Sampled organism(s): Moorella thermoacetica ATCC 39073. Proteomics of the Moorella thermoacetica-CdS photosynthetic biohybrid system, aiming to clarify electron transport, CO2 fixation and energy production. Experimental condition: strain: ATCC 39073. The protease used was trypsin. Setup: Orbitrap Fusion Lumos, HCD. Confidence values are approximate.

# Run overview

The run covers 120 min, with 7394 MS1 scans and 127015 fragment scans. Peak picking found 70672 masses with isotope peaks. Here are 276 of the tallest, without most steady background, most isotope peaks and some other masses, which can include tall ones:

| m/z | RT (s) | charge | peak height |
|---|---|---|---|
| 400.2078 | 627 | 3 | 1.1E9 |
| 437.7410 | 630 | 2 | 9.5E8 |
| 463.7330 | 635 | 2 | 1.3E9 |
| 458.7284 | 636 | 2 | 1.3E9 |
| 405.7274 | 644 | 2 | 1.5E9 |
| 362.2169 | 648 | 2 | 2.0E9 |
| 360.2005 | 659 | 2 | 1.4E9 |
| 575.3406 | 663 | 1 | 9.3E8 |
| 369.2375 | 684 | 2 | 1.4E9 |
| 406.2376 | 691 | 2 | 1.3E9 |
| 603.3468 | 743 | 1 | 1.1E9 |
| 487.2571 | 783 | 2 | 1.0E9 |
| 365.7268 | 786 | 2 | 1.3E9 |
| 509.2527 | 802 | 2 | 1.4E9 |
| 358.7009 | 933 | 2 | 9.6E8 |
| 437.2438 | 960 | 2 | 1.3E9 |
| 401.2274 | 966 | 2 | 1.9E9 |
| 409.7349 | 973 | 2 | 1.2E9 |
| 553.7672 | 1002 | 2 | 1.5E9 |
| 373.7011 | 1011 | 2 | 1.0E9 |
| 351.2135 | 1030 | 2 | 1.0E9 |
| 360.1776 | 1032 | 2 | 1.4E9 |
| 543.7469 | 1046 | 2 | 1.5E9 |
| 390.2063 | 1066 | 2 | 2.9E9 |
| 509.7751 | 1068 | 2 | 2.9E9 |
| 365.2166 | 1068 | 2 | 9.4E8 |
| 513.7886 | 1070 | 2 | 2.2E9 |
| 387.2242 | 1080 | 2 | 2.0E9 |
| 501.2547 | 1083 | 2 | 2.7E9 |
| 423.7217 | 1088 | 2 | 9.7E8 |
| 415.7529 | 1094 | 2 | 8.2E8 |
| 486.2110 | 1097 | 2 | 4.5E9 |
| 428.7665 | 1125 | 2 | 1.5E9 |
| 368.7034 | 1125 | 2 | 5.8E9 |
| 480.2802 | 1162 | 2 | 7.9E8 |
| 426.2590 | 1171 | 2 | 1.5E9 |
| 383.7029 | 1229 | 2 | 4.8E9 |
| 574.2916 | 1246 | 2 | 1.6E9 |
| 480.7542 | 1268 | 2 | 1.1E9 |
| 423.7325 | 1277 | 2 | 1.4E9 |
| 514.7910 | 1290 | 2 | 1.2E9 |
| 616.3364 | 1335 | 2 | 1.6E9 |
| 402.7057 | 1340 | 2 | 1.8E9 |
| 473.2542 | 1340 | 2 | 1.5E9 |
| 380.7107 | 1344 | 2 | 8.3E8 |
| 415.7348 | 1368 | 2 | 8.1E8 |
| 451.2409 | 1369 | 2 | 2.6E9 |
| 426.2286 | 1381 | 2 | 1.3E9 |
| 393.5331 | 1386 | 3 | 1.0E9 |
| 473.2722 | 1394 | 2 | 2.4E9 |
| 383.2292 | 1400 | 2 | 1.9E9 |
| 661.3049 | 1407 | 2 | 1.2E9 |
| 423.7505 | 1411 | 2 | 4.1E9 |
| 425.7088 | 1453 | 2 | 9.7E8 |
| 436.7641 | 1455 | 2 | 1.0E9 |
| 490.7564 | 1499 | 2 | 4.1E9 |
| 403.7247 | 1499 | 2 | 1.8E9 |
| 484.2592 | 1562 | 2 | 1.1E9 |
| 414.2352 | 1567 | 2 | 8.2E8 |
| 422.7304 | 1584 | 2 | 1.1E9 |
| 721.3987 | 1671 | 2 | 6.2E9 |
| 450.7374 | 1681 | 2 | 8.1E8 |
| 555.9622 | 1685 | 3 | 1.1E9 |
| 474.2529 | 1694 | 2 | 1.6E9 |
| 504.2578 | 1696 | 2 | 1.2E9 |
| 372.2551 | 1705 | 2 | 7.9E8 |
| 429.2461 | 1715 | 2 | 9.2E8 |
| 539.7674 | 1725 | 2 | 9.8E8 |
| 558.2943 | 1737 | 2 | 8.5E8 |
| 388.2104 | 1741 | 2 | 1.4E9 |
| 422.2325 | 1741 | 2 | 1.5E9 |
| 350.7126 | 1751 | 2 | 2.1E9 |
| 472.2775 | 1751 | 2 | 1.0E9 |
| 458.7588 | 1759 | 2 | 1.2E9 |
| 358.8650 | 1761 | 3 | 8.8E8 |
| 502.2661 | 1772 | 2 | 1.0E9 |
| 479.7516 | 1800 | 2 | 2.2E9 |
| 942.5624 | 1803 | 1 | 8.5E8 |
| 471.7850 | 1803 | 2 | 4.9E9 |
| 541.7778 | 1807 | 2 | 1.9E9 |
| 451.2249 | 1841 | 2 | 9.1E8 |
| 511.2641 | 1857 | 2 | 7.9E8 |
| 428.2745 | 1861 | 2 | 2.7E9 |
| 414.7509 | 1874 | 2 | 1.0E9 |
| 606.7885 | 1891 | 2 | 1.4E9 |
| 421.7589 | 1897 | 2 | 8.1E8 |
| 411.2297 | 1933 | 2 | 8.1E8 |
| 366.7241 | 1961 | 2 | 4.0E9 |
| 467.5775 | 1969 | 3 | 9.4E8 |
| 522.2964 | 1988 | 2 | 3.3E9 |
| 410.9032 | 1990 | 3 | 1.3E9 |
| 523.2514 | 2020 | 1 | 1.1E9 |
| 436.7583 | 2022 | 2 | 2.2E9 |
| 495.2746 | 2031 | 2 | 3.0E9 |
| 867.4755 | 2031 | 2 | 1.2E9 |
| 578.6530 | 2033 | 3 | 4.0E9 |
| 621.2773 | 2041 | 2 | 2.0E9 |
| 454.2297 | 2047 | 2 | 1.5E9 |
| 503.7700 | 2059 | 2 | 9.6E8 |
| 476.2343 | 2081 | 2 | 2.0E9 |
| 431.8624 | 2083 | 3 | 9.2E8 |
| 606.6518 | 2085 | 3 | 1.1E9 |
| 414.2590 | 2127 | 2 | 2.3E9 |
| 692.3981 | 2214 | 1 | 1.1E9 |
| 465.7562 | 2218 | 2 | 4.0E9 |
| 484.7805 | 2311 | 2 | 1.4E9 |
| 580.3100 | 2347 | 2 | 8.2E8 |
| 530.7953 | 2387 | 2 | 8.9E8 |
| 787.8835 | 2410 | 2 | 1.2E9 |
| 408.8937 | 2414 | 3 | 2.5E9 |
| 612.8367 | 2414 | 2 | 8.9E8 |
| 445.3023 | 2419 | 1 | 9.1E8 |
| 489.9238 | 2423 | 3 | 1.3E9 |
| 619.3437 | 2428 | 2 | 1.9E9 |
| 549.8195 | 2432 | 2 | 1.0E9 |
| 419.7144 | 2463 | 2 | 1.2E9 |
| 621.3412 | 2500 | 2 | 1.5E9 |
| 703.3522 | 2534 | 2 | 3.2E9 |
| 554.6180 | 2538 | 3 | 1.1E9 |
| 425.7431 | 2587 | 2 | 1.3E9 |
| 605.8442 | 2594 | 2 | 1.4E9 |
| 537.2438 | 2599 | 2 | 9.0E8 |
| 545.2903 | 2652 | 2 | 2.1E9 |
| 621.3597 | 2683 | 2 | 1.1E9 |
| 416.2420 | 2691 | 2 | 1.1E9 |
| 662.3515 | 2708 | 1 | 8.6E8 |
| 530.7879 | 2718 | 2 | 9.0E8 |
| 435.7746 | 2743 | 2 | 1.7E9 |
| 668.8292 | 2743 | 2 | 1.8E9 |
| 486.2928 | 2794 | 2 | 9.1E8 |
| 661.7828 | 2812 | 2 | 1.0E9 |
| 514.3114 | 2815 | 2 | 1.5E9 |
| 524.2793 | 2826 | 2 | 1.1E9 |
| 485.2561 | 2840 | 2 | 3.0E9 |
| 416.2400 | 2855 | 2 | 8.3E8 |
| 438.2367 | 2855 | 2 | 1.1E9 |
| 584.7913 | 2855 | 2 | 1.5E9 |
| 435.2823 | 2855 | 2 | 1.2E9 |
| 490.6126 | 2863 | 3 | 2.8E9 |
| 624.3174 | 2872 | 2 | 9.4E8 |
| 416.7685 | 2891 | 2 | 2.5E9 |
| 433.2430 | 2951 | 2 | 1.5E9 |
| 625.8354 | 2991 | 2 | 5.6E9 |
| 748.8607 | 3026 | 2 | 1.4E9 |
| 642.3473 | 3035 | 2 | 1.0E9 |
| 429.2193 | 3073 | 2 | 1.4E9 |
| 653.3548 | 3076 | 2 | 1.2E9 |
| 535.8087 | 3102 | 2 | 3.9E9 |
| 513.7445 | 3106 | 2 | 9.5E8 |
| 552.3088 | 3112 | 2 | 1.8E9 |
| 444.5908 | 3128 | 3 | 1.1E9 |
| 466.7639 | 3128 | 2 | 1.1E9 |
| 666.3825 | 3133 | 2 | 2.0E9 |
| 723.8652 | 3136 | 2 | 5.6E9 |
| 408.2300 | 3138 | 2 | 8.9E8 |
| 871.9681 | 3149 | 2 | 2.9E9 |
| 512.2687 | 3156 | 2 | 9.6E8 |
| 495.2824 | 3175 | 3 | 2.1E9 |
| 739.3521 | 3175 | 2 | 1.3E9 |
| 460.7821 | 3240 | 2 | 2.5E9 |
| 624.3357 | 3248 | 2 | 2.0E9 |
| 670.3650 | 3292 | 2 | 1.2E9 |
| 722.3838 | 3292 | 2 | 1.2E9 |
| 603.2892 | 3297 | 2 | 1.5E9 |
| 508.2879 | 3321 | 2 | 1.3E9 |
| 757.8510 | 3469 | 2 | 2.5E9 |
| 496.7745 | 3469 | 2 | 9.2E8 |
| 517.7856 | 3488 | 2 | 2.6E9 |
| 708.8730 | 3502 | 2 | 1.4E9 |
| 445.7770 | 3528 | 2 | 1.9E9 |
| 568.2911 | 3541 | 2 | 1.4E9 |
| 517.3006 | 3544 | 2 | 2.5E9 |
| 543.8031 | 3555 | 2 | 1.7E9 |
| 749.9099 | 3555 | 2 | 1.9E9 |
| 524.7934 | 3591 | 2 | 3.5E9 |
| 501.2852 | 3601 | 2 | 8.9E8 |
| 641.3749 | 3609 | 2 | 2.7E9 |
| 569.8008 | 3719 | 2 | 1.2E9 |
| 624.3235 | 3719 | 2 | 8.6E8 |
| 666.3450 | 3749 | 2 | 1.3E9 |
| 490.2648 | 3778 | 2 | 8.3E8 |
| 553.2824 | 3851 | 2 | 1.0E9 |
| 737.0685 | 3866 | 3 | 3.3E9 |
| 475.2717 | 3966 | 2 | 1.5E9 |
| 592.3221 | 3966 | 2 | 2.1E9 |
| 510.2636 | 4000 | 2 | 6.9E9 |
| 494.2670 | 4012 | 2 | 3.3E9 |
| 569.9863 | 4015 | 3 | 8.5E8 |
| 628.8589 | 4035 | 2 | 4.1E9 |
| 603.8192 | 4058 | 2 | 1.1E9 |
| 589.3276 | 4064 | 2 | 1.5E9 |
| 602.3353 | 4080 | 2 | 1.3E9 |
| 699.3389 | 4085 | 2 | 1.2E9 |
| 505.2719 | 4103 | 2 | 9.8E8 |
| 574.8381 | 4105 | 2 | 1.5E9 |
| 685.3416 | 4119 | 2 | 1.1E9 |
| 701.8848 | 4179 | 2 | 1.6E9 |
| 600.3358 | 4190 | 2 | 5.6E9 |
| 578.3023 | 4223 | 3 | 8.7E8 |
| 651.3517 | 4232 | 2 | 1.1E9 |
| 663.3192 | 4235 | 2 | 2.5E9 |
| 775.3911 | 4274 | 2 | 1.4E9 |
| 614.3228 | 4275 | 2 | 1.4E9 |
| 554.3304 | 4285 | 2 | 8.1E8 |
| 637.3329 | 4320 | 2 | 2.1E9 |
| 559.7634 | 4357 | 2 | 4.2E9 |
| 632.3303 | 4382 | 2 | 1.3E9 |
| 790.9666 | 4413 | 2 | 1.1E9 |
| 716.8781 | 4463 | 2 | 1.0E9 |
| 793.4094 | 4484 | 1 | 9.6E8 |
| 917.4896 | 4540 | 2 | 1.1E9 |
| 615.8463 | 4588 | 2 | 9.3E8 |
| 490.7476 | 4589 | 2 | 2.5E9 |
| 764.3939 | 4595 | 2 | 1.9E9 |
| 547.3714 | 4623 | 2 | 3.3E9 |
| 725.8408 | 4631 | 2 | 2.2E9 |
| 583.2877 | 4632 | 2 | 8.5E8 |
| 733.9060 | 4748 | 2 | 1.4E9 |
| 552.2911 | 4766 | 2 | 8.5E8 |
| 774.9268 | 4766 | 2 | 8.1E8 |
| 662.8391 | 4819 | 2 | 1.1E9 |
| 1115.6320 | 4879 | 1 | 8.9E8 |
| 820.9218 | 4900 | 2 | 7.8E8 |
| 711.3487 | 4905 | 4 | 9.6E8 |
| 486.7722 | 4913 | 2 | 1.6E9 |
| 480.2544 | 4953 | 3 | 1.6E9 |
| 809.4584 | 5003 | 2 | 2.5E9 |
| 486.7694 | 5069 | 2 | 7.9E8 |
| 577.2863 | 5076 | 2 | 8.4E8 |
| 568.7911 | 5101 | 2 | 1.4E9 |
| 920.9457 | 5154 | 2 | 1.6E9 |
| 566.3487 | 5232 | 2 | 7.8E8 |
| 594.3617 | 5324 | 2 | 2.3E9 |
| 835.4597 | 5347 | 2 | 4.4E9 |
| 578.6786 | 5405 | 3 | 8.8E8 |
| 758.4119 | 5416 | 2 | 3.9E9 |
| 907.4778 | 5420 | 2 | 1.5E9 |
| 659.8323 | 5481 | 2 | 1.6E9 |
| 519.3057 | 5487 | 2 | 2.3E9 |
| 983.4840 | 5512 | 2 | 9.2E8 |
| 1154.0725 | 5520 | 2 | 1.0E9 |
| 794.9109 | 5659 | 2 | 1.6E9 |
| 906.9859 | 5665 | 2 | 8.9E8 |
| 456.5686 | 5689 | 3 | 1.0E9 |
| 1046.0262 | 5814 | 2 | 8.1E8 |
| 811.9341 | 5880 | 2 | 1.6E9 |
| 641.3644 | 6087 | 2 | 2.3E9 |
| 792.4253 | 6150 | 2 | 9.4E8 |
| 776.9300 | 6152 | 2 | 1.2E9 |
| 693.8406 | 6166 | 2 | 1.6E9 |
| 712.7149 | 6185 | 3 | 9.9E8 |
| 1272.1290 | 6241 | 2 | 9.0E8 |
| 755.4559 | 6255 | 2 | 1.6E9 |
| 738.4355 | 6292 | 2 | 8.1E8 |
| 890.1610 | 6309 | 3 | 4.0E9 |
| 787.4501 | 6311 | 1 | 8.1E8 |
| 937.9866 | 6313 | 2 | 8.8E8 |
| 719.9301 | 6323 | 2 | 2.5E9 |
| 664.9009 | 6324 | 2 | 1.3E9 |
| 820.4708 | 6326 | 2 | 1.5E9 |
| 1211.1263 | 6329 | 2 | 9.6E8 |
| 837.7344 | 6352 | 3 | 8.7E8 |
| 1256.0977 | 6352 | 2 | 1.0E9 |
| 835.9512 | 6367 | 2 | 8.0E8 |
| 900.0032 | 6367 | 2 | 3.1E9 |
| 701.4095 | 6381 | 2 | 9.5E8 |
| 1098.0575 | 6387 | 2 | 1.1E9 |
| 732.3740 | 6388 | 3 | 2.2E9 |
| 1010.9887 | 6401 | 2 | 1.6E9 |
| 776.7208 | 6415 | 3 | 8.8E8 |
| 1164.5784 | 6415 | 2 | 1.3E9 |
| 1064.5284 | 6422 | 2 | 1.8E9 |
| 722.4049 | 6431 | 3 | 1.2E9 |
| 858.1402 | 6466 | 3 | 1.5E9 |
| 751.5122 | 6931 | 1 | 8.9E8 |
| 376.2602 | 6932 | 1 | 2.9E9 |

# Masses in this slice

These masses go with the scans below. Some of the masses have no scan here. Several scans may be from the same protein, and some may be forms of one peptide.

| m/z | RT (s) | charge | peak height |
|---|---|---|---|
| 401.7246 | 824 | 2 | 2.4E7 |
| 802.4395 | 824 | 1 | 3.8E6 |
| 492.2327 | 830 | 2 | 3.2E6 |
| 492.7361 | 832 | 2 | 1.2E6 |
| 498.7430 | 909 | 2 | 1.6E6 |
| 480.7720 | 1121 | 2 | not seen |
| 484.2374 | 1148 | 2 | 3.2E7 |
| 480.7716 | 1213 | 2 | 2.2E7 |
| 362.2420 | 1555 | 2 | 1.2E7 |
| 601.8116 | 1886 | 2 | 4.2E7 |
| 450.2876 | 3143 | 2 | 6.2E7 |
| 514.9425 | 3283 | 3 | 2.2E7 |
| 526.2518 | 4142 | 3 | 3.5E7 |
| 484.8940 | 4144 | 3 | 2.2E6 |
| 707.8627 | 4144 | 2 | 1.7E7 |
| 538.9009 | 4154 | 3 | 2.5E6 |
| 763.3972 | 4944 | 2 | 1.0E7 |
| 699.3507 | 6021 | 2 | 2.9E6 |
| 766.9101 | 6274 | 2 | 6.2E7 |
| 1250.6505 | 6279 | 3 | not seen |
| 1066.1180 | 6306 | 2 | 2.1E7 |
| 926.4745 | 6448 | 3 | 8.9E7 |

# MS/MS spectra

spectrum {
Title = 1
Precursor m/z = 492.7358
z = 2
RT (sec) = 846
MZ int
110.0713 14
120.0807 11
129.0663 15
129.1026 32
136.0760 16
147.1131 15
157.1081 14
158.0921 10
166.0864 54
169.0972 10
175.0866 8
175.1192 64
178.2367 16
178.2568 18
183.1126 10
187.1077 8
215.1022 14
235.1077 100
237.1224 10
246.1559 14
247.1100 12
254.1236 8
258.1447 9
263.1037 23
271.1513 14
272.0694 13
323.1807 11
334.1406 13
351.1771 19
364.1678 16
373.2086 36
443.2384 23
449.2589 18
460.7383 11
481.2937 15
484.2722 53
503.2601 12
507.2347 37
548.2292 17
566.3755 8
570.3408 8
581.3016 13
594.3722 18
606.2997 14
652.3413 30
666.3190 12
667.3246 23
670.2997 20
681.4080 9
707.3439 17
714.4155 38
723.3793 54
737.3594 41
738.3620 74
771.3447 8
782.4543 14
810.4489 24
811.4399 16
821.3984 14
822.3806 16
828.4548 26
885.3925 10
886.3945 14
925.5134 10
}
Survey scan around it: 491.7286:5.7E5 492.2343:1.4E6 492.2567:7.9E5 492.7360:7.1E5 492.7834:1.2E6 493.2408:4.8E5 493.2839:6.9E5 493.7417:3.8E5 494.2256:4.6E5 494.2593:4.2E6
Peak assignments: 738.36: y6+i, 175.12: y1, 737.36: y6, 667.32: y5+i, 136.08: imm. Y, 157.11: y1-H2O, 246.16: y2, 666.32: y5, 247.11: b2, 503.26: y4, 158.09: y1-NH3, 183.11: b2-CH4SO
Interpretation: VM[+15.9949]AYQEAR picked at isotope +1 (prob. 0.85)
Protein: UDP-N-acetylmuramoylalanine--D-glutamate ligase (murD, Q2RK81)

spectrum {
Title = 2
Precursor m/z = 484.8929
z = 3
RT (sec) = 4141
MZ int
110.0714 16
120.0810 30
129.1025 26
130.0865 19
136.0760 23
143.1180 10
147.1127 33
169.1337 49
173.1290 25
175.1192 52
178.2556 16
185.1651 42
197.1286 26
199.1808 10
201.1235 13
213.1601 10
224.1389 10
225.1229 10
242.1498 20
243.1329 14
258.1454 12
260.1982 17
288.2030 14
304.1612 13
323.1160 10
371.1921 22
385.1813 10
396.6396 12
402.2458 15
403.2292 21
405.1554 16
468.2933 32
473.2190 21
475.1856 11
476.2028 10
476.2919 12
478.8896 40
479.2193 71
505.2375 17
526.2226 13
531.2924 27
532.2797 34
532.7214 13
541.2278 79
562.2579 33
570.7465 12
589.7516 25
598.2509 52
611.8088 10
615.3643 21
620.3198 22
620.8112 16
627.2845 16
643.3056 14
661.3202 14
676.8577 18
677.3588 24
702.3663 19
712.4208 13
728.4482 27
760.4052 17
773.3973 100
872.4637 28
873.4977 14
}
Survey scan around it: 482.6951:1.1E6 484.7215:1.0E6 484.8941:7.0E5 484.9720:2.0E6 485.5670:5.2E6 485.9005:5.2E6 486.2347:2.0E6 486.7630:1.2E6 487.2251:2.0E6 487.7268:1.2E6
Peak assignments: 479.22: prec-NH3^3, 175.12: y1, 478.89: prec-H2O^3, 531.29: y4, 627.28: y10^2, 402.25: y3, 288.20: y2, 526.22: y8-H2O^2, 570.75: y9^2
Interpretation: QALAEEELENLR, carrying a calcium ion in place of two protons (+37.947 Da) at an undetermined site (prob. 0.60)
Protein: UDP-N-acetylmuramoylalanine--D-glutamate ligase (murD, Q2RK81), if the peptide is right

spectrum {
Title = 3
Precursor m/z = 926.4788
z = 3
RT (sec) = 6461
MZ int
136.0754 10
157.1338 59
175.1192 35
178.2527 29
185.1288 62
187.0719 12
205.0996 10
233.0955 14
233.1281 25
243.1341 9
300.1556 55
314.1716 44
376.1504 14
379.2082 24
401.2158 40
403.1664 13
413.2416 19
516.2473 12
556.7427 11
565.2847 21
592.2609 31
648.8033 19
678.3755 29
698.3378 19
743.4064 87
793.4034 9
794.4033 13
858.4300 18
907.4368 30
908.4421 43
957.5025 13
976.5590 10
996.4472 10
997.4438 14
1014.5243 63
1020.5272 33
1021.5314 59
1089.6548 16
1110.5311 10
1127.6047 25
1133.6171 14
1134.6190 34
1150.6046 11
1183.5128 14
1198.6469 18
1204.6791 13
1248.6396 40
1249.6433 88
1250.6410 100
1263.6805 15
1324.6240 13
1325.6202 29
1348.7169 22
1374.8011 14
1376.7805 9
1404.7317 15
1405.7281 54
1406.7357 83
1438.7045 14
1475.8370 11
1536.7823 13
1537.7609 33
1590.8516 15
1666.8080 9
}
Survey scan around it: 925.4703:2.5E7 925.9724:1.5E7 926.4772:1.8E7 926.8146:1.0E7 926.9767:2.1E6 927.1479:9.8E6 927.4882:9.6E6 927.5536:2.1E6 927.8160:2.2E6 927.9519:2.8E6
Peak assignments: 743.41: y6, 1014.52: y9, 175.12: y1, 592.26: b12^2, 1127.60: y10, 648.80: b13^2, 698.34: b14^2, 1198.65: y11, 858.43: y7, 1183.51: b12, 957.50: y8, 556.74: b11^2
Interpretation: GSHNLENSMAAALVALALGVDPEQLTR (prob. 0.90)
Protein: UDP-N-acetylmuramoylalanine--D-glutamate ligase (murD, Q2RK81)
Probably mixed in: DALLISQLAFFDDPER, 2+, precursor 925.47. Ions: 187.07: b2, 300.16: b3, 401.22: y3, 413.24: b4, 996.45: y8, 1324.62: y11

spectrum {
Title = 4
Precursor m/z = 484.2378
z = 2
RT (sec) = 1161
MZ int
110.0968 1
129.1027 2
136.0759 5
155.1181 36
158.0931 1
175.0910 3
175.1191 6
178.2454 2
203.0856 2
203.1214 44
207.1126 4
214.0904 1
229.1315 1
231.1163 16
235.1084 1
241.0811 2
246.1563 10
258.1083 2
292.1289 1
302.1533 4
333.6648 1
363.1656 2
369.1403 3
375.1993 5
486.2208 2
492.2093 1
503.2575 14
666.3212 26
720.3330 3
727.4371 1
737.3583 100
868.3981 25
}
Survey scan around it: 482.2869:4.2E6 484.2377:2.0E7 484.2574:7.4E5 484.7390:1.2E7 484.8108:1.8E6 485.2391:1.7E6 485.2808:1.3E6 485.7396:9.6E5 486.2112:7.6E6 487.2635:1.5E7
Peak assignments: 737.36: y6, 203.12: a2, 666.32: y5, 868.40: y7, 231.12: b2, 503.26: y4, 246.16: y2, 175.12: y1, 136.08: imm. Y, 375.20: y3, 207.11: internal-AY-CO, 302.15: b3, 175.09: internal-MA-CO, 720.33: y6-NH3, 203.09: internal-MA, 258.11: internal-QE, 363.17: internal-AYQ, 492.21: internal-AYQE, 333.66: y5^2, 292.13: internal-YQ, 229.13: y2-NH3, 158.09: y1-NH3, 235.11: internal-AY
Interpretation: VMAYQEAR (prob. 0.99)
Protein: UDP-N-acetylmuramoylalanine--D-glutamate ligase (murD, Q2RK81)

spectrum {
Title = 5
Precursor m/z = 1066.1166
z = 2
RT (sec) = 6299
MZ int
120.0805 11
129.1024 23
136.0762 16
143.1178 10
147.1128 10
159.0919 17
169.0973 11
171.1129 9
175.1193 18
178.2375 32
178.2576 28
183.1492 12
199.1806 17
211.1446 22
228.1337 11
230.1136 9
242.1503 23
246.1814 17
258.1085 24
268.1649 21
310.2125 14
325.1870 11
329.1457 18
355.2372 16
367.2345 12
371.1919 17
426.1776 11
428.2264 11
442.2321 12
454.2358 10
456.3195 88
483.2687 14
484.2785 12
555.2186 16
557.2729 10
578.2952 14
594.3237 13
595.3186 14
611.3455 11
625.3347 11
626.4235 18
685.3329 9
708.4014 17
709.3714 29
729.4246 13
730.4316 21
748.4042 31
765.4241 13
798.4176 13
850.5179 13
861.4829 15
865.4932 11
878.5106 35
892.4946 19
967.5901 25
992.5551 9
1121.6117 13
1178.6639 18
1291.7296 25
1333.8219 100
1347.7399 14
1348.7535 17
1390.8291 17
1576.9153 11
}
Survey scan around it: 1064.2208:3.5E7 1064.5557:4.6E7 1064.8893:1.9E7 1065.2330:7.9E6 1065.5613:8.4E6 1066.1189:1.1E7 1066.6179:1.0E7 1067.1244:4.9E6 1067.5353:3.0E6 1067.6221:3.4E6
Peak assignments: 1333.82: y14, 456.32: y4, 967.59: y10, 258.11: internal-EAG, 129.10: y1-H2O, 268.16: internal-PAV, 626.42: y6, 329.15: internal-QEA, 246.18: y2, 199.18: a2, 159.09: imm. W, 371.19: internal-LQE, 355.24: b3, 310.21: internal-PLV, 595.32: b6-NH3, 594.32: b6-H2O, 798.42: b7, 367.23: internal-PAVV, 484.28: b4, 442.23: internal-LQEA, 1576.92: y16, 147.11: y1
Interpretation: ILQEAGWPAVVGGNIGIPLVK (prob. 0.90)
Protein: UDP-N-acetylmuramoylalanine--D-glutamate ligase (murD, Q2RK81)

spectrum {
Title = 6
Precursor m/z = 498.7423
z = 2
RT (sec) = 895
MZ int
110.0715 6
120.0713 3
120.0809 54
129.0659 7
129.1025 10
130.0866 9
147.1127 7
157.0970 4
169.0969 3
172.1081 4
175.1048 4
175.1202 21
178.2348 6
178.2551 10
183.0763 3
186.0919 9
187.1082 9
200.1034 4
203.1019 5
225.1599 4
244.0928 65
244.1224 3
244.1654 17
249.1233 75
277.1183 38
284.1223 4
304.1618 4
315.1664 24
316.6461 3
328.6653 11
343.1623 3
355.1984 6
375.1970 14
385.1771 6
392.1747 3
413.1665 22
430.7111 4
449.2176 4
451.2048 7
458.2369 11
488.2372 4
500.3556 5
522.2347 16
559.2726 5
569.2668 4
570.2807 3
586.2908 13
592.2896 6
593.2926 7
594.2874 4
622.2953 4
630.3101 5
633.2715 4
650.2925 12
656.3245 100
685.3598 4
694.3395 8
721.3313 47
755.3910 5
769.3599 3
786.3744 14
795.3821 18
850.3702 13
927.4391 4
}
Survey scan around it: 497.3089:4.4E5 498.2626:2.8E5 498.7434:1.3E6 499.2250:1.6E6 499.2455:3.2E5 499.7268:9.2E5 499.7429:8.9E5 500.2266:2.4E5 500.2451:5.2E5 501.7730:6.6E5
Peak assignments: none
Interpretation: unknown
Some peaks fit a peptide that may have been co-isolated: FEAQM[+15.9949]AER, 2+, precursor 499.23. Ions: 175.12: y1, 277.12: b2, 304.16: y2, 375.20: y3, 522.23: y4, 650.29: y5, 721.33: y6, 850.37: y7

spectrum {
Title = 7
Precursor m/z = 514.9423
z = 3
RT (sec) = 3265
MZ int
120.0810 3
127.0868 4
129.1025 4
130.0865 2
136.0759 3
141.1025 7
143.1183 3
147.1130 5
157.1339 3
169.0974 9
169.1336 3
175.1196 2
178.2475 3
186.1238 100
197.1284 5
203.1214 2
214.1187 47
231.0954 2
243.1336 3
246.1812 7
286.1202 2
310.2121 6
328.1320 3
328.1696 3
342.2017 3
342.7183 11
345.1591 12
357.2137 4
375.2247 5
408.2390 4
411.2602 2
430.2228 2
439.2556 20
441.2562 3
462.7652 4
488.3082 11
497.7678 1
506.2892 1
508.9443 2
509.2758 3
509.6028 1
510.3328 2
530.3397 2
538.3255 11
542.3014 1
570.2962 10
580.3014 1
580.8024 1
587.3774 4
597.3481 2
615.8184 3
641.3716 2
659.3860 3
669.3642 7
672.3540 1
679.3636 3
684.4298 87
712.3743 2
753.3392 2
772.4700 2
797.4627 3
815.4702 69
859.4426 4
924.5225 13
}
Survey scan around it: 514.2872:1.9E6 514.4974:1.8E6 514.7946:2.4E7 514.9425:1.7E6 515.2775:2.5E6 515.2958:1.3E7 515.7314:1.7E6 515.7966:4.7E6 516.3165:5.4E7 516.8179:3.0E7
Peak assignments: 147.11: y1, 129.10: y1-H2O, 659.39: y5, 615.82: y10^2, 509.28: prec-NH3^3, 641.37: y5-H2O, 130.09: y1-NH3, 772.47: y6, 508.94: prec-H2O^3, 753.34: b7-H2O, 530.34: y4, 580.80: y9^2+i, 580.30: y9^2, 672.35: y11^2
Interpretation: QALAEEELENLRK (prob. 0.90)
Protein: UDP-N-acetylmuramoylalanine--D-glutamate ligase (murD, Q2RK81)
Probably mixed in: NVMPVLEVK, 2+, precursor 514.79. Ions: 214.12: b2, 246.18: y2, 345.16: b3, 375.22: y3, 488.31: y4, 587.38: y5, 684.43: y6, 815.47: y7

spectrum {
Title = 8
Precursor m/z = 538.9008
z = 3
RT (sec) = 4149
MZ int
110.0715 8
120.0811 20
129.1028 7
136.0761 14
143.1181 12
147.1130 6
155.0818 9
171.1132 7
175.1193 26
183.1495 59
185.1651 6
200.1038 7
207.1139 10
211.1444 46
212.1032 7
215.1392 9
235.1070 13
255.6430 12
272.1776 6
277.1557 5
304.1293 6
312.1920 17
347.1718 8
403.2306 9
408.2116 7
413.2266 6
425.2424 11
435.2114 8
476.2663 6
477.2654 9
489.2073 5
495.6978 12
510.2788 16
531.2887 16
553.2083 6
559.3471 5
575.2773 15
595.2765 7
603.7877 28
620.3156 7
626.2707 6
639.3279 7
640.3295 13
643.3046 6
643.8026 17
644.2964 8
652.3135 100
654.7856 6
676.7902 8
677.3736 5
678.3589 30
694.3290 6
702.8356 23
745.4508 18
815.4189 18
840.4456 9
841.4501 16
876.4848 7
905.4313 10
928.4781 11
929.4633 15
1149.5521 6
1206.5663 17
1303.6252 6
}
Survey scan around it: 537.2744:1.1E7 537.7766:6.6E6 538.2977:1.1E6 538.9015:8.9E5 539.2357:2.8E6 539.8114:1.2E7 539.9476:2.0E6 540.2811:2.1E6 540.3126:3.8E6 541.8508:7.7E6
Peak assignments: 175.12: y1, 120.08: imm. F, 510.28: y4, 136.08: imm. Y, 235.11: a2, 255.64: y4^2, 207.11: y3^2, 110.07: imm. H, 413.23: y3
Interpretation: DFAILNYDDPHTR with a calcium ion in place of two protons (+37.947 Da); the site is not settled (prob. 0.35)
Protein: UDP-N-acetylmuramoylalanine--D-glutamate ligase (murD, Q2RK81), if the peptide is right

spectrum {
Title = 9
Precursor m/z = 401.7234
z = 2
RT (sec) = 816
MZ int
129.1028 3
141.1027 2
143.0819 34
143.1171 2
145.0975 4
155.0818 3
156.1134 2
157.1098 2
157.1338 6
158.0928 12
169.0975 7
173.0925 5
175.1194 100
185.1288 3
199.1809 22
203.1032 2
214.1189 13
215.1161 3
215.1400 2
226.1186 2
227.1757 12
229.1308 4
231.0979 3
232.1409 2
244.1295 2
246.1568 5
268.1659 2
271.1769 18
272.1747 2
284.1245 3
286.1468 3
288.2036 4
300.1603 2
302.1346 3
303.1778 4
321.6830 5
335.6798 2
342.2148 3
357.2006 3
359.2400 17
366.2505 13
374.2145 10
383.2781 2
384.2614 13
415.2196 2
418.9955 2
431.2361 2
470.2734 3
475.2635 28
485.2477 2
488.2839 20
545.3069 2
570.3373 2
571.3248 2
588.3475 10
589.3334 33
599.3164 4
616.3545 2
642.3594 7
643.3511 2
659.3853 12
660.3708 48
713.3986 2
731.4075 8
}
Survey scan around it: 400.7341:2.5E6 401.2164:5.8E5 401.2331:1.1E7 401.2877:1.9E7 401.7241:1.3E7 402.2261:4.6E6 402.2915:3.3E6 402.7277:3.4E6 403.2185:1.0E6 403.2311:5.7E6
Peak assignments: 175.12: y1, 660.37: y6, 143.08: b2, 589.33: y5, 488.28: y4, 359.24: y3, 214.12: b3, 158.09: y1-NH3, 731.41: y7, 642.36: y6-H2O, 157.13: internal-LA-CO, 321.68: y6-H2O^2, 173.09: internal-AT, 246.16: y2, 229.13: y2-NH3, 145.10: internal-AT-CO, 231.10: internal-TE, 284.12: internal-ATE-H2O, 342.21: y3-NH3, 357.20: y7-H2O^2, 470.27: y4-H2O, 185.13: internal-LA, 155.08: internal-AT-H2O, 302.13: internal-ATE, 244.13: internal-AAT, 571.32: y5-H2O, 157.11: y1-H2O, 415.22: internal-ATEL, 226.12: internal-AAT-H2O, 713.40: y7-H2O, 203.10: internal-TE-CO
Interpretation: AAATELAR (prob. 0.99)
Protein: UDP-N-acetylmuramoylalanine--D-glutamate ligase (murD, Q2RK81)
Probably mixed in: AAALTAAGR, 2+, precursor 401.23. Ions: 232.14: y2, 303.18: y3, 374.21: y4, 475.26: y5, 588.35: y6, 659.39: y7

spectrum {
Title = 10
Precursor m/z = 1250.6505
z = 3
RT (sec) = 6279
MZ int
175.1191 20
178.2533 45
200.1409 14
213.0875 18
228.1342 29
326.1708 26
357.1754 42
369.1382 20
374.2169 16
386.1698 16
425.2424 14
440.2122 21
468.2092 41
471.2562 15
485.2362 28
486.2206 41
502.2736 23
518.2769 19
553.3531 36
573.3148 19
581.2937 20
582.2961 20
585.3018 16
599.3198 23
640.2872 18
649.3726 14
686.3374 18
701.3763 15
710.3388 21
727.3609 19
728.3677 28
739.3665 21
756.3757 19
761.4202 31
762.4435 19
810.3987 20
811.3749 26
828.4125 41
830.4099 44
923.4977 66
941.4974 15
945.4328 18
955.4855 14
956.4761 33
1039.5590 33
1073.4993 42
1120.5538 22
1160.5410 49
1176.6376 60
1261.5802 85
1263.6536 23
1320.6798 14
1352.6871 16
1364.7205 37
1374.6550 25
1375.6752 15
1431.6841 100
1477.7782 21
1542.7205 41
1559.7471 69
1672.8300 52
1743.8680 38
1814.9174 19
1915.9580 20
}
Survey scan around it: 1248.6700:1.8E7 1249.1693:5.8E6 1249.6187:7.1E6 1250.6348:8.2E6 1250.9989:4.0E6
Peak assignments: 923.50: y9, 1176.64: y12, 1364.72: b13, 553.35: y5, 1039.56: b10, 1263.65: y13, 1477.78: y15, 175.12: y1, 762.44: b7, 518.28: b5-H2O, 649.37: b6
Interpretation: EGVHLILGGYPEVNELQPDLVITSPGVPSGEPPLAR (prob. 0.90)
Protein: UDP-N-acetylmuramoylalanine--D-glutamate ligase (murD, Q2RK81)

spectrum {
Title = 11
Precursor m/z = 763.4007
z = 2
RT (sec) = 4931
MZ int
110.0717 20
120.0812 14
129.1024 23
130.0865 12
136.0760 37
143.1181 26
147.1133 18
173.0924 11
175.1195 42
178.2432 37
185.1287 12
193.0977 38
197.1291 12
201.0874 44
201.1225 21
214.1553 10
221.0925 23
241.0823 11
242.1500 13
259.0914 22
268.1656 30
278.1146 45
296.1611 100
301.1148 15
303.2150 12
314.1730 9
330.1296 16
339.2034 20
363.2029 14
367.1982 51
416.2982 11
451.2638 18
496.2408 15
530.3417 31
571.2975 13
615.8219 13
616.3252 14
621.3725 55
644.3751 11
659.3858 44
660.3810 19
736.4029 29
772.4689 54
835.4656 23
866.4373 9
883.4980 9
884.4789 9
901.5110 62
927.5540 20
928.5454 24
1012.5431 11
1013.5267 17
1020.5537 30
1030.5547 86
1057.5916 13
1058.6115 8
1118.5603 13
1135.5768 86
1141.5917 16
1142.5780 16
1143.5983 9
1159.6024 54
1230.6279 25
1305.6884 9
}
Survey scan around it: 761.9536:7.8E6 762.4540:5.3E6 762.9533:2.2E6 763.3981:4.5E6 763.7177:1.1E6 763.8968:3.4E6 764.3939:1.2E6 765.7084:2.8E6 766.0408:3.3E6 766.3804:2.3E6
Relative to scan 7, the neutral mass is about 17.02 Da lighter. Shared peaks include that scan's y1, y4, y5, y6 and y10^2.
Peak assignments: 296.16: b3, 1030.55: y8, 901.51: y7, 772.47: y6, 1159.60: y9, 367.20: b4, 201.09: internal-AE, 659.39: y5, 530.34: y4, 268.17: a3, 1230.63: y10, 129.10: y1-H2O, 259.09: internal-EE, 339.20: a4, 147.11: y1, 451.26: y7^2, 1013.53: y8-NH3, 330.13: internal-AEE, 1141.59: y9-H2O, 1142.58: y9-NH3, 496.24: b5, 616.33: y10^2+i, 615.82: y10^2, 571.30: y9-H2O^2, 130.09: y1-NH3, 185.13: internal-AL, 303.22: y2, 416.30: y3, 1012.54: y8-H2O, 241.08: internal-EE-H2O, 173.09: internal-AE-CO, 883.50: y7-H2O, 884.48: y7-NH3, 314.17: internal-LAE
Interpretation: [-17.0265]-QALAEEELENLRK (prob. 0.99)
Protein: UDP-N-acetylmuramoylalanine--D-glutamate ligase (murD, Q2RK81)

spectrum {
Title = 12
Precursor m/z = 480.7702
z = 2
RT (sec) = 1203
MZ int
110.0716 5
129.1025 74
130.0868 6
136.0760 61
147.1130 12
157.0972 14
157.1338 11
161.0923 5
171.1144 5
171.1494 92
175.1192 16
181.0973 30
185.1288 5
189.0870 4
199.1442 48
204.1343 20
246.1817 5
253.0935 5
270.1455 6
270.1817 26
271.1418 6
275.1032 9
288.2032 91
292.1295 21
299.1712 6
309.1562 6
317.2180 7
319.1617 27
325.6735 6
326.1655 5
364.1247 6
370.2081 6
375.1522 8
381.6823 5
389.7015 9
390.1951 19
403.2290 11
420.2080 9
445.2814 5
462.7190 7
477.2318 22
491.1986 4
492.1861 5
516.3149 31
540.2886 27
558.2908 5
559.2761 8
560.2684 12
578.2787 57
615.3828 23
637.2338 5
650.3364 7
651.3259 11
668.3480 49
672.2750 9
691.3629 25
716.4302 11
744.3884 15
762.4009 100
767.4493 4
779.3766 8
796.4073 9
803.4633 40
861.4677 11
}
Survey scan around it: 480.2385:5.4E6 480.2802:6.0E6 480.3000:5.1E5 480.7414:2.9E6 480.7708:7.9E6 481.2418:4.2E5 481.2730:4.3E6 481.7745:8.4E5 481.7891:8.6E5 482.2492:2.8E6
Peak assignments: 762.40: y8, 171.15: a2, 129.10: y1-H2O, 578.28: y6, 199.14: b2, 319.16: y3, 270.18: b3, 691.36: y7, 477.23: y5, 204.13: y2, 744.39: y8-H2O, 560.27: y6-H2O, 147.11: y1, 157.13: internal-AI-CO, 861.47: y9, 420.21: y4, 375.15: internal-TGTN[+0.9840], 130.09: y1-NH3, 171.11: internal-VA, 185.13: internal-AI
Interpretation: VVAITGTN[+0.9840]GK (prob. 0.99)
Protein: UDP-N-acetylmuramoylalanine--D-glutamate ligase (murD, Q2RK81)

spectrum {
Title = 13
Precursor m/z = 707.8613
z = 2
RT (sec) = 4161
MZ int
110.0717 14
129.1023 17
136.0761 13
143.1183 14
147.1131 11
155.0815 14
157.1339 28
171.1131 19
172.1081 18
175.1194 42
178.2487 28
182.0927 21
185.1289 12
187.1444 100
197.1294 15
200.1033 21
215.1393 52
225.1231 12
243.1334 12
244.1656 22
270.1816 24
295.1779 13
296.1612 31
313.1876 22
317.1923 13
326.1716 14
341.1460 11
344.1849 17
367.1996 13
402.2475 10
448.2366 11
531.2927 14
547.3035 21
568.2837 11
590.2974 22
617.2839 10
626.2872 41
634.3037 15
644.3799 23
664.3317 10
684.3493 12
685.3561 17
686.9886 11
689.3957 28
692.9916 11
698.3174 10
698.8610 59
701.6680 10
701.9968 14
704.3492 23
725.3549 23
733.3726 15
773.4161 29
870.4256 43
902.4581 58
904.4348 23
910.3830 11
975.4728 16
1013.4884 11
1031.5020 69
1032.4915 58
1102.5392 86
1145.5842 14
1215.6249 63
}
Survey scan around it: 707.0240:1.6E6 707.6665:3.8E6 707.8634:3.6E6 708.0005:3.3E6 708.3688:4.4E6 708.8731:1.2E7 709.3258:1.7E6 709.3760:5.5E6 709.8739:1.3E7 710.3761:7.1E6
Against scan 7, this peptide measures about 128.10 Da lighter. Moved by the same mass: that scan's y4 to 402.25 (y3 here), y5 to 531.29 (y4 here), y6 to 644.38 (y5 here).
Peak assignments: 1102.54: y9, 1031.50: y8, 1215.62: y10, 698.86: prec-H2O^2, 902.46: y7, 175.12: y1, 296.16: b3-NH3, 773.42: y6, 644.38: y5, 313.19: b3, 182.09: b2-H2O, 200.10: b2, 172.11: a2, 531.29: y4, 295.18: b3-H2O, 367.20: b4-NH3, 1013.49: b9, 402.25: y3
Interpretation: QALAEEELENLR (prob. 0.99)
Protein: UDP-N-acetylmuramoylalanine--D-glutamate ligase (murD, Q2RK81)

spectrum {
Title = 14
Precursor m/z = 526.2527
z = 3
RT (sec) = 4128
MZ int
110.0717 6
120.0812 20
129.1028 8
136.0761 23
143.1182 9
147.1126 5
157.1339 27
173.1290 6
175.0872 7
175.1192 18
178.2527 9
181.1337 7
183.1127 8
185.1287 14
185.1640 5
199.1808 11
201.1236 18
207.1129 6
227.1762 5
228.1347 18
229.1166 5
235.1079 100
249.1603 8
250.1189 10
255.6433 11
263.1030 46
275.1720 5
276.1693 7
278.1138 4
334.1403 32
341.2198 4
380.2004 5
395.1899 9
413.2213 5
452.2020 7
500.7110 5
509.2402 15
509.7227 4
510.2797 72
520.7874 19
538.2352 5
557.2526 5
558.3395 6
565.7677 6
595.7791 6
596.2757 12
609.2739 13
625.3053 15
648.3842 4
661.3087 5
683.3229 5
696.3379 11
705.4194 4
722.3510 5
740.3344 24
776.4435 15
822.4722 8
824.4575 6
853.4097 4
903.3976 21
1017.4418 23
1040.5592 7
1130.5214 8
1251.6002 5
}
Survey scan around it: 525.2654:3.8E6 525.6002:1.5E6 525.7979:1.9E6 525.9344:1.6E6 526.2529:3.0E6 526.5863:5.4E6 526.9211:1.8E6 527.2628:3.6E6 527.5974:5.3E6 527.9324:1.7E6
Peak assignments: 235.11: a2, 510.28: y4, 263.10: b2, 334.14: b3, 157.13: internal-AI-CO, 740.33: y6, 1017.44: y8, 136.08: imm. Y, 903.40: y7, 120.08: imm. F, 228.13: internal-LN, 175.12: y1, 625.31: y5, 185.13: internal-AI, 199.18: internal-IL-CO, 255.64: y4^2, 250.12: internal-NY-CO, 1130.52: y9, 452.20: y7^2, 276.17: y2, 110.07: imm. H, 565.77: y9^2, 557.25: y9-NH3^2, 227.18: internal-IL, 500.71: y8-NH3^2, 722.35: y12-H2O^2, 278.11: internal-NY, 341.22: internal-ILN
Interpretation: DFAILNYDDPHTR (prob. 0.99)
Protein: UDP-N-acetylmuramoylalanine--D-glutamate ligase (murD, Q2RK81)

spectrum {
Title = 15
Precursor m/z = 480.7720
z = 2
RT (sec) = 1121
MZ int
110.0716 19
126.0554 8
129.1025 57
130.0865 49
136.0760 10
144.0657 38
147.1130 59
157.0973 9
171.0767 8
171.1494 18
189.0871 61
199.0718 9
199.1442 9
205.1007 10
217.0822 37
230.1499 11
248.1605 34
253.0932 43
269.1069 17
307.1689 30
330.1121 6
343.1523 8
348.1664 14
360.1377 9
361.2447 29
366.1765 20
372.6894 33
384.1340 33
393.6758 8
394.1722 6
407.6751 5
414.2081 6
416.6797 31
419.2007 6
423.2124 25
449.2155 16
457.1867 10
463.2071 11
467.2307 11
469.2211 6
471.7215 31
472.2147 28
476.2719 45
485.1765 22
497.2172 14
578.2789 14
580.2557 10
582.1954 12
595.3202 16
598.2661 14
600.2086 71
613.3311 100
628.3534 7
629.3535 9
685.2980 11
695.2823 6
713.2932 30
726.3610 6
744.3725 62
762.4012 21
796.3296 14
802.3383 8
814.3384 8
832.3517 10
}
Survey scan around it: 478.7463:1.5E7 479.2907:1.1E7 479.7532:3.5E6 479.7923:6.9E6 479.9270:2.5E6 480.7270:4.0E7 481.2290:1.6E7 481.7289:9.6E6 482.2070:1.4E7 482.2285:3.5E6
Peak assignments: none
Interpretation: none found

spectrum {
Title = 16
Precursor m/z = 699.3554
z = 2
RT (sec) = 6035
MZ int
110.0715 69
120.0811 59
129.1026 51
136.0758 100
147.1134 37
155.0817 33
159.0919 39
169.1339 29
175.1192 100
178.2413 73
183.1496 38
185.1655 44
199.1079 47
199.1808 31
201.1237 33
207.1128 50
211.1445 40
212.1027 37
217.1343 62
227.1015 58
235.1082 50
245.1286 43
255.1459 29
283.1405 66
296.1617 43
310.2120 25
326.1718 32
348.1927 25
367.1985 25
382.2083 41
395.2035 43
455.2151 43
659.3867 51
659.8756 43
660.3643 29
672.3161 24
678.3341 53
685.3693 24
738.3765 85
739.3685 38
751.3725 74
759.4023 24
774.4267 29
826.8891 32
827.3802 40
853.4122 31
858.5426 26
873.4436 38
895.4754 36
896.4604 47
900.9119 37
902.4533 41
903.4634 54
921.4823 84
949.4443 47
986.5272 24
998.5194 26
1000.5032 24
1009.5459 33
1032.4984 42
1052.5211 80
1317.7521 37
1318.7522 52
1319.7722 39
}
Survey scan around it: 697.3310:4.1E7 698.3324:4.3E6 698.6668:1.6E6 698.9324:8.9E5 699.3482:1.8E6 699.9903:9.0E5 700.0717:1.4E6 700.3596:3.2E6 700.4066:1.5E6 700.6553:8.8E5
Relative to scan 11, this peptide measures about 128.09 Da lighter. The peaks in common include scan 11's b3 and b4. Moved by the same mass: that scan's y2 to 175.12 (y1 here), y8 to 902.45 (y7 here).
Peak assignments: 175.12: y1, 296.16: b3, 902.45: y7, 155.08: a2, 367.20: b4
Interpretation: [-17.0265]-QALAEEELENLR (prob. 0.90)
Protein: UDP-N-acetylmuramoylalanine--D-glutamate ligase (murD, Q2RK81)

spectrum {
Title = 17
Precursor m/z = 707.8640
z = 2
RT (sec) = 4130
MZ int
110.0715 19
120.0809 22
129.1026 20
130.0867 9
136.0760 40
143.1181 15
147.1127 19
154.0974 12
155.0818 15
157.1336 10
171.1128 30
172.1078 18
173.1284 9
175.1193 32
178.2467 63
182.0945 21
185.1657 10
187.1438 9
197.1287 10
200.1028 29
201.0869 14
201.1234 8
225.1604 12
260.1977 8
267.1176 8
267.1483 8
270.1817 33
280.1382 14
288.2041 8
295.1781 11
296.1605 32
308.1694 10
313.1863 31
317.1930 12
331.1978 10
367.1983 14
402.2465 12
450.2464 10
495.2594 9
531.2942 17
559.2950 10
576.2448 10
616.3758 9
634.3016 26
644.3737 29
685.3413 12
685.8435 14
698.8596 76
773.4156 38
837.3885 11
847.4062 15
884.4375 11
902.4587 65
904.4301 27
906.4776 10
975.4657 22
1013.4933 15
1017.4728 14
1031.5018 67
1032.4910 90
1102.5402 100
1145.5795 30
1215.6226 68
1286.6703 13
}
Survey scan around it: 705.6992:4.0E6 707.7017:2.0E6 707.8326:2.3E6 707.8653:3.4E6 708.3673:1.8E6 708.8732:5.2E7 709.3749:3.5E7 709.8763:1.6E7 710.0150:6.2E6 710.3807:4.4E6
The same precursor as scan 13. Shared peaks include scan 13's y3, y4, y5, y6, y7, y8, y9 and y10.
Peak assignments: 1102.54: y9, 698.86: prec-H2O^2, 1215.62: y10, 1031.50: y8, 902.46: y7, 773.42: y6, 296.16: b3-NH3, 175.12: y1, 313.19: b3, 644.37: y5, 200.10: b2, 182.09: b2-H2O, 172.11: a2, 531.29: y4, 201.09: internal-AE, 367.20: b4-NH3, 1286.67: y11, 402.25: y3, 295.18: b3-H2O, 884.44: b8, 495.26: b5-H2O, 288.20: y2
Interpretation: QALAEEELENLR (prob. 0.99)
Protein: UDP-N-acetylmuramoylalanine--D-glutamate ligase (murD, Q2RK81)

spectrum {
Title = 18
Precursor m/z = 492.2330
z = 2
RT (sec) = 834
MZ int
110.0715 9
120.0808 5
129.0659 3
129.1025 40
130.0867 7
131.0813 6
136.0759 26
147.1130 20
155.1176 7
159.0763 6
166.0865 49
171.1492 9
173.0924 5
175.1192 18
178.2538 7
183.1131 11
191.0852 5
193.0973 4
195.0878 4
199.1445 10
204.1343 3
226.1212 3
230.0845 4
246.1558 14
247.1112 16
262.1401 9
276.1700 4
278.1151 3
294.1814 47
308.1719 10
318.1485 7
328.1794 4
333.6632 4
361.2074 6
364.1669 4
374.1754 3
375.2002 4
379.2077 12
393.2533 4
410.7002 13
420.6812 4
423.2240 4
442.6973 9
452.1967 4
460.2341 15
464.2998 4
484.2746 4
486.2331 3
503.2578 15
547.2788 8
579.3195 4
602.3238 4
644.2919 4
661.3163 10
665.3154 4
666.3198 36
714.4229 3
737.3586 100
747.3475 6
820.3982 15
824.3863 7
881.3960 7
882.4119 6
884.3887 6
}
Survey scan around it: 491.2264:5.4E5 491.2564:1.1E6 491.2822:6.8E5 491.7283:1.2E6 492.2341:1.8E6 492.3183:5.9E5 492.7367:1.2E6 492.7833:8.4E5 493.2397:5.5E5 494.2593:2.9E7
Relative to scan 4, this peptide measures about 15.99 Da heavier. Recurring here: scan 4's y1, y2, y3, y4, y5, y5^2 and y6. Moved by the same mass: that scan's b2 to 247.11, b3 to 318.15, y7 to 884.39.
Peak assignments: 737.36: y6, 666.32: y5, 136.08: imm. Y, 175.12: y1, 247.11: b2, 820.40: y7-CH4SO, 503.26: y4, 460.23: prec-CH4SO^2, 246.16: y2, 410.70: y7-CH4SO^2, 183.11: b2-CH4SO, 442.70: y7^2, 318.15: b3, 884.39: y7, 375.20: y3, 333.66: y5^2, 486.23: y4-NH3
Interpretation: VM[+15.9949]AYQEAR (prob. 0.99)
Protein: UDP-N-acetylmuramoylalanine--D-glutamate ligase (murD, Q2RK81)

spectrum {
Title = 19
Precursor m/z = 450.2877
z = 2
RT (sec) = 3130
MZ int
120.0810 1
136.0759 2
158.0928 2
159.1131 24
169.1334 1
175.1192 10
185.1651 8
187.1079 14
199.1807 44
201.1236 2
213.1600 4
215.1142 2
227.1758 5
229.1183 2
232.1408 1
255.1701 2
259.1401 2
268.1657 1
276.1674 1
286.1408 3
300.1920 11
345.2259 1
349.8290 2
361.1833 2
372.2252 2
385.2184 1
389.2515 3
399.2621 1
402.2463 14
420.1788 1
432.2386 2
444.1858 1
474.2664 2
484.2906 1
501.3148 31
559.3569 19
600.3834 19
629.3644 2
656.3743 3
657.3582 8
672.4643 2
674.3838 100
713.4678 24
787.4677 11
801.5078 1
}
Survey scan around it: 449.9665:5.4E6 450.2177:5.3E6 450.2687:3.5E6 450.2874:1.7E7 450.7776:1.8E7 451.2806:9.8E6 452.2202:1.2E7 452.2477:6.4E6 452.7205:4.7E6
Peak assignments: 501.31: y5, 159.11: a2, 713.47: y7, 600.38: y6, 402.25: y4, 187.11: b2, 300.19: b3, 175.12: y1, 158.09: y1-NH3, 215.11: y2-NH3, 399.26: b4, 345.23: y3, 385.22: y4-NH3, 232.14: y2, 484.29: y5-NH3
Interpretation: SVLVVGLGR (prob. 0.99)
Protein: UDP-N-acetylmuramoylalanine--D-glutamate ligase (murD, Q2RK81)
Probably mixed in: LIDGILTR, 2+, precursor 450.78. Ions: 227.18: b2, 276.17: y2, 389.25: y3, 559.36: y5, 674.38: y6, 787.47: y7

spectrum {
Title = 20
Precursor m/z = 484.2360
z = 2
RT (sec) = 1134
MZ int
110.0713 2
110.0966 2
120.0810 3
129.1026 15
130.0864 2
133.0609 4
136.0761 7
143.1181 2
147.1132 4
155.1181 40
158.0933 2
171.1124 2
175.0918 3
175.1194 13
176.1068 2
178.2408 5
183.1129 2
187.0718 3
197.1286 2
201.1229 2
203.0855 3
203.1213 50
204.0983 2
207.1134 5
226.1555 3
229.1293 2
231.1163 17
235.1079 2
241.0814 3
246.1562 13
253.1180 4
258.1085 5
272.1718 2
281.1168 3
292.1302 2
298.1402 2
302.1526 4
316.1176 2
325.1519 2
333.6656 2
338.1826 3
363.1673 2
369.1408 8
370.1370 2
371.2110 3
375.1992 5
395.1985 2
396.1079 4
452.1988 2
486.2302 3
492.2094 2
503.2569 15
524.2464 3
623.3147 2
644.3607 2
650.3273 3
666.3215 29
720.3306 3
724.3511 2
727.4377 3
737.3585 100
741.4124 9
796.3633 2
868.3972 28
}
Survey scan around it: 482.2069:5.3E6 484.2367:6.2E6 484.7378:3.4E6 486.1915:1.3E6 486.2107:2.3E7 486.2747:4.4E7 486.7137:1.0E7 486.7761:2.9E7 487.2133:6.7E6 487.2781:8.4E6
Same precursor as scan 4 and at about the same time. The peaks in common include scan 4's y1, y2, y3, y4, y5, y5^2, y6 and y7.
Peak assignments: 737.36: y6, 203.12: a2, 666.32: y5, 868.40: y7, 231.12: b2, 503.26: y4, 175.12: y1, 246.16: y2, 136.08: imm. Y, 375.20: y3, 258.11: internal-QE, 207.11: internal-AY-CO, 302.15: b3, 175.09: internal-MA-CO, 720.33: y6-NH3, 203.09: internal-MA, 486.23: y4-NH3, 235.11: internal-AY, 292.13: internal-YQ, 158.09: y1-NH3, 492.21: internal-AYQE, 229.13: y2-NH3, 363.17: internal-AYQ, 325.15: y5-NH3^2, 333.67: y5^2
Interpretation: VMAYQEAR (prob. 0.99)
Protein: UDP-N-acetylmuramoylalanine--D-glutamate ligase (murD, Q2RK81)

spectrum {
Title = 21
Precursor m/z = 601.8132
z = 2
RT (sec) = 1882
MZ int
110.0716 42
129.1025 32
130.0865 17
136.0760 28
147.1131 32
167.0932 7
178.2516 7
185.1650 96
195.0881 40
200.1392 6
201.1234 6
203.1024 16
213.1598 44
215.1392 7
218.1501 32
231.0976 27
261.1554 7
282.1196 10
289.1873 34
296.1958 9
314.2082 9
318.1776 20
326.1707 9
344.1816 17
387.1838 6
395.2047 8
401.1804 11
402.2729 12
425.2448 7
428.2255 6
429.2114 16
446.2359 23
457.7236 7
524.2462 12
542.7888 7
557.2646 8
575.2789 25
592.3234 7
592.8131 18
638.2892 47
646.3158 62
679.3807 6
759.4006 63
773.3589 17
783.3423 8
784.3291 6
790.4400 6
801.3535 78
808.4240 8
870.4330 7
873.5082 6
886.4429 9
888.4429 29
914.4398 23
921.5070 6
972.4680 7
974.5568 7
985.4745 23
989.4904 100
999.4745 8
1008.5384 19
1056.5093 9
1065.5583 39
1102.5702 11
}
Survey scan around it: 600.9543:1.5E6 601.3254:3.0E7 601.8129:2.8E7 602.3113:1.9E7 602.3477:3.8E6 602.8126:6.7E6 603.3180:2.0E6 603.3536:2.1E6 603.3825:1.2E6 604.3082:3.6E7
Peak assignments: 801.35: b7, 638.29: b6, 110.07: imm. H, 195.09: b2, 1065.56: y10, 289.19: y3, 129.10: y1-H2O, 218.15: y2, 147.11: y1, 136.08: imm. Y, 985.47: b9, 914.44: b8, 1008.54: y9, 592.81: prec-H2O^2, 130.09: y1-NH3, 773.36: a7, 524.25: b5, 402.27: y4, 401.18: b7^2, 282.12: b3, 1056.51: b10, 886.44: a8, 808.42: y7, 395.20: b4, 783.34: b7-H2O, 167.09: a2, 457.72: b8^2, 201.12: y2-NH3, 679.38: y6, 200.14: y2-H2O, 784.33: b7-NH3, 921.51: y8
Interpretation: HGSLENYIAAK (prob. 0.99)
Protein: UDP-N-acetylmuramoylalanine--D-glutamate ligase (murD, Q2RK81)
Probably mixed in: VLTELAEQGNK, 2+, precursor 601.32. Ions: 213.16: b2, 261.16: y2, 314.21: b3, 318.18: y3, 446.24: y4, 575.28: y5, 646.32: y6, 759.40: y7, 888.44: y8, 989.49: y9, 1102.57: y10

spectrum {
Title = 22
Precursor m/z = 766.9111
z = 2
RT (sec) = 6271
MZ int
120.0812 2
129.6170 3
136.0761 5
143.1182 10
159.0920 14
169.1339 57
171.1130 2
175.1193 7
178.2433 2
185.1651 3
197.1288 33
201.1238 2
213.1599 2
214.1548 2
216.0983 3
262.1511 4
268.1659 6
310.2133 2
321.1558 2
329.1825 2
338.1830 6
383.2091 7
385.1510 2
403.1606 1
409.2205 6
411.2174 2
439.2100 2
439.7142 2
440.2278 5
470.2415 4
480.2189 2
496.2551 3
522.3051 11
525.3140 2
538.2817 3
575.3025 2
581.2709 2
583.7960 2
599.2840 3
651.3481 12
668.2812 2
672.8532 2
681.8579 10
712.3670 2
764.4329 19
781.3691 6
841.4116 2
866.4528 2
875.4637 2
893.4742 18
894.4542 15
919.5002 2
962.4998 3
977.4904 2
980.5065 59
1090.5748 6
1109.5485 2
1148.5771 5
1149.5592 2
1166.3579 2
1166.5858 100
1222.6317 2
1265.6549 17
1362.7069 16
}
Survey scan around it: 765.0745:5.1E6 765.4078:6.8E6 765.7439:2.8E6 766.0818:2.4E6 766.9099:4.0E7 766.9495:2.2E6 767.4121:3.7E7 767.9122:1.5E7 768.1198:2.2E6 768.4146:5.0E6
Peak assignments: 1166.59: y9, 980.51: y8, 169.13: internal-PV-CO, 197.13: internal-PV, 764.43: y6, 893.47: y7, 1265.65: y10, 1362.71: y11, 159.09: imm. W, 651.35: y5, 522.31: y4, 143.12: a2, 681.86: y11^2, 175.12: y1, 383.21: internal-PVW, 409.22: y3, 268.17: b3, 338.18: y2, 136.08: imm. Y, 1148.58: y9-H2O, 470.24: internal-PVWS, 599.28: internal-PVWSE, 962.50: y8-H2O, 310.21: internal-IPV, 171.11: b2, 672.85: y11-H2O^2, 1149.56: y9-NH3, 875.46: y7-H2O, 583.80: y9^2, 321.16: y2-NH3, 385.15: internal-WSE-H2O, 712.37: internal-PVWSEL, 403.16: internal-WSE
Interpretation: GIPVWSELELAYR (prob. 0.99)
Protein: UDP-N-acetylmuramoylalanine--D-glutamate ligase (murD, Q2RK81)

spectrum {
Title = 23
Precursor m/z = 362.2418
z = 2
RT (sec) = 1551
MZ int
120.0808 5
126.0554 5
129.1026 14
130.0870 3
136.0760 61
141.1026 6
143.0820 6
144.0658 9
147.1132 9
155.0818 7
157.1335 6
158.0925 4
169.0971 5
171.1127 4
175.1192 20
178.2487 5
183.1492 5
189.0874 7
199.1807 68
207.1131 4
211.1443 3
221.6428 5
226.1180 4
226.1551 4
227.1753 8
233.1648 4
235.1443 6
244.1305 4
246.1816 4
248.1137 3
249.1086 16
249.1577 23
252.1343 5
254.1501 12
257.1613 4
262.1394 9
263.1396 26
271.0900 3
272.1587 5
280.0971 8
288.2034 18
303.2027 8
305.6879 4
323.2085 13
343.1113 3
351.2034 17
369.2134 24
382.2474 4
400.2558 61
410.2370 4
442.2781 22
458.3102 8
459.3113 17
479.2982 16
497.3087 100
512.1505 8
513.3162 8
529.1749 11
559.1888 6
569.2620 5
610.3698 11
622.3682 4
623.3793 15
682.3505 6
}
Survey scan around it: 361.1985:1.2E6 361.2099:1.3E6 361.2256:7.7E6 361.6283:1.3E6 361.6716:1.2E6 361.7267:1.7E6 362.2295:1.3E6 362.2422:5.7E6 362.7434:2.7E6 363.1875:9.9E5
Peak assignments: 497.31: y5, 199.18: a2, 400.26: y4, 249.16: y5^2, 351.20: internal-PPGV, 129.10: y1-H2O, 254.15: internal-PGV, 147.11: y1, 303.20: y3, 227.18: b2, 252.13: internal-PPG, 382.25: y4-H2O, 246.18: y2, 130.09: y1-NH3
Interpretation: LLPPGVK (prob. 0.98)
Protein: UDP-N-acetylmuramoylalanine--D-glutamate ligase (murD, Q2RK81)

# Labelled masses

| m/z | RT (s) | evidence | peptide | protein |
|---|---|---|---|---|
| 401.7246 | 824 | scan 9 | AAATELAR | murD |
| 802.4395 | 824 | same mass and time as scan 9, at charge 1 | AAATELAR | murD |
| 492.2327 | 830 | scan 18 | VM[+15.9949]AYQEAR | murD |
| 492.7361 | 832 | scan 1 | VM[+15.9949]AYQEAR picked at isotope +1 | murD |
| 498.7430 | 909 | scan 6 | not assigned | - |
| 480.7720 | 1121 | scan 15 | not assigned | - |
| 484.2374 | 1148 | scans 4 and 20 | VMAYQEAR | murD |
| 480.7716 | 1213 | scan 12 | VVAITGTN[+0.9840]GK | murD |
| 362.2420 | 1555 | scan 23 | LLPPGVK | murD |
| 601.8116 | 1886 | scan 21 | HGSLENYIAAK | murD |
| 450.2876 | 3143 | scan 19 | SVLVVGLGR | murD |
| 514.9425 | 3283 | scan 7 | QALAEEELENLRK | murD |
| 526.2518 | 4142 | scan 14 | DFAILNYDDPHTR | murD |
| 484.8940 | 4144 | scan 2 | QALAEEELENLR and a calcium ion in place of two protons (+37.947 Da), position not fixed by the fragments (uncertain) | murD, if the peptide is right |
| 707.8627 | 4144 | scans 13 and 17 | QALAEEELENLR | murD |
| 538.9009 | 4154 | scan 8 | DFAILNYDDPHTR plus a calcium ion in place of two protons (+37.947 Da), site not determined (only a guess) | murD, if the peptide is right |
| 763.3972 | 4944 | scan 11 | [-17.0265]-QALAEEELENLRK | murD |
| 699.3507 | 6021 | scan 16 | [-17.0265]-QALAEEELENLR | murD |
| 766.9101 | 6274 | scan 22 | GIPVWSELELAYR | murD |
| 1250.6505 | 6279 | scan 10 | EGVHLILGGYPEVNELQPDLVITSPGVPSGEPPLAR | murD |
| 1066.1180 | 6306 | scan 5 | ILQEAGWPAVVGGNIGIPLVK | murD |
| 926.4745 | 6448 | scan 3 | GSHNLENSMAAALVALALGVDPEQLTR | murD |

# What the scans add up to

- Scans 1, 3, 4, 5, 7, 9, 10, 11, 12, 13, 14, 16, 17, 18, 19, 20, 21, 22 and 23: 13 peptides of UDP-N-acetylmuramoylalanine--D-glutamate ligase (murD, Q2RK81). These scans cover residues 7-15, 19-26, 37-85, 90-119, 129-149, 193-203, 206-226 and 278-304 of its 455 residues. Scans 2 and 8 may belong here too.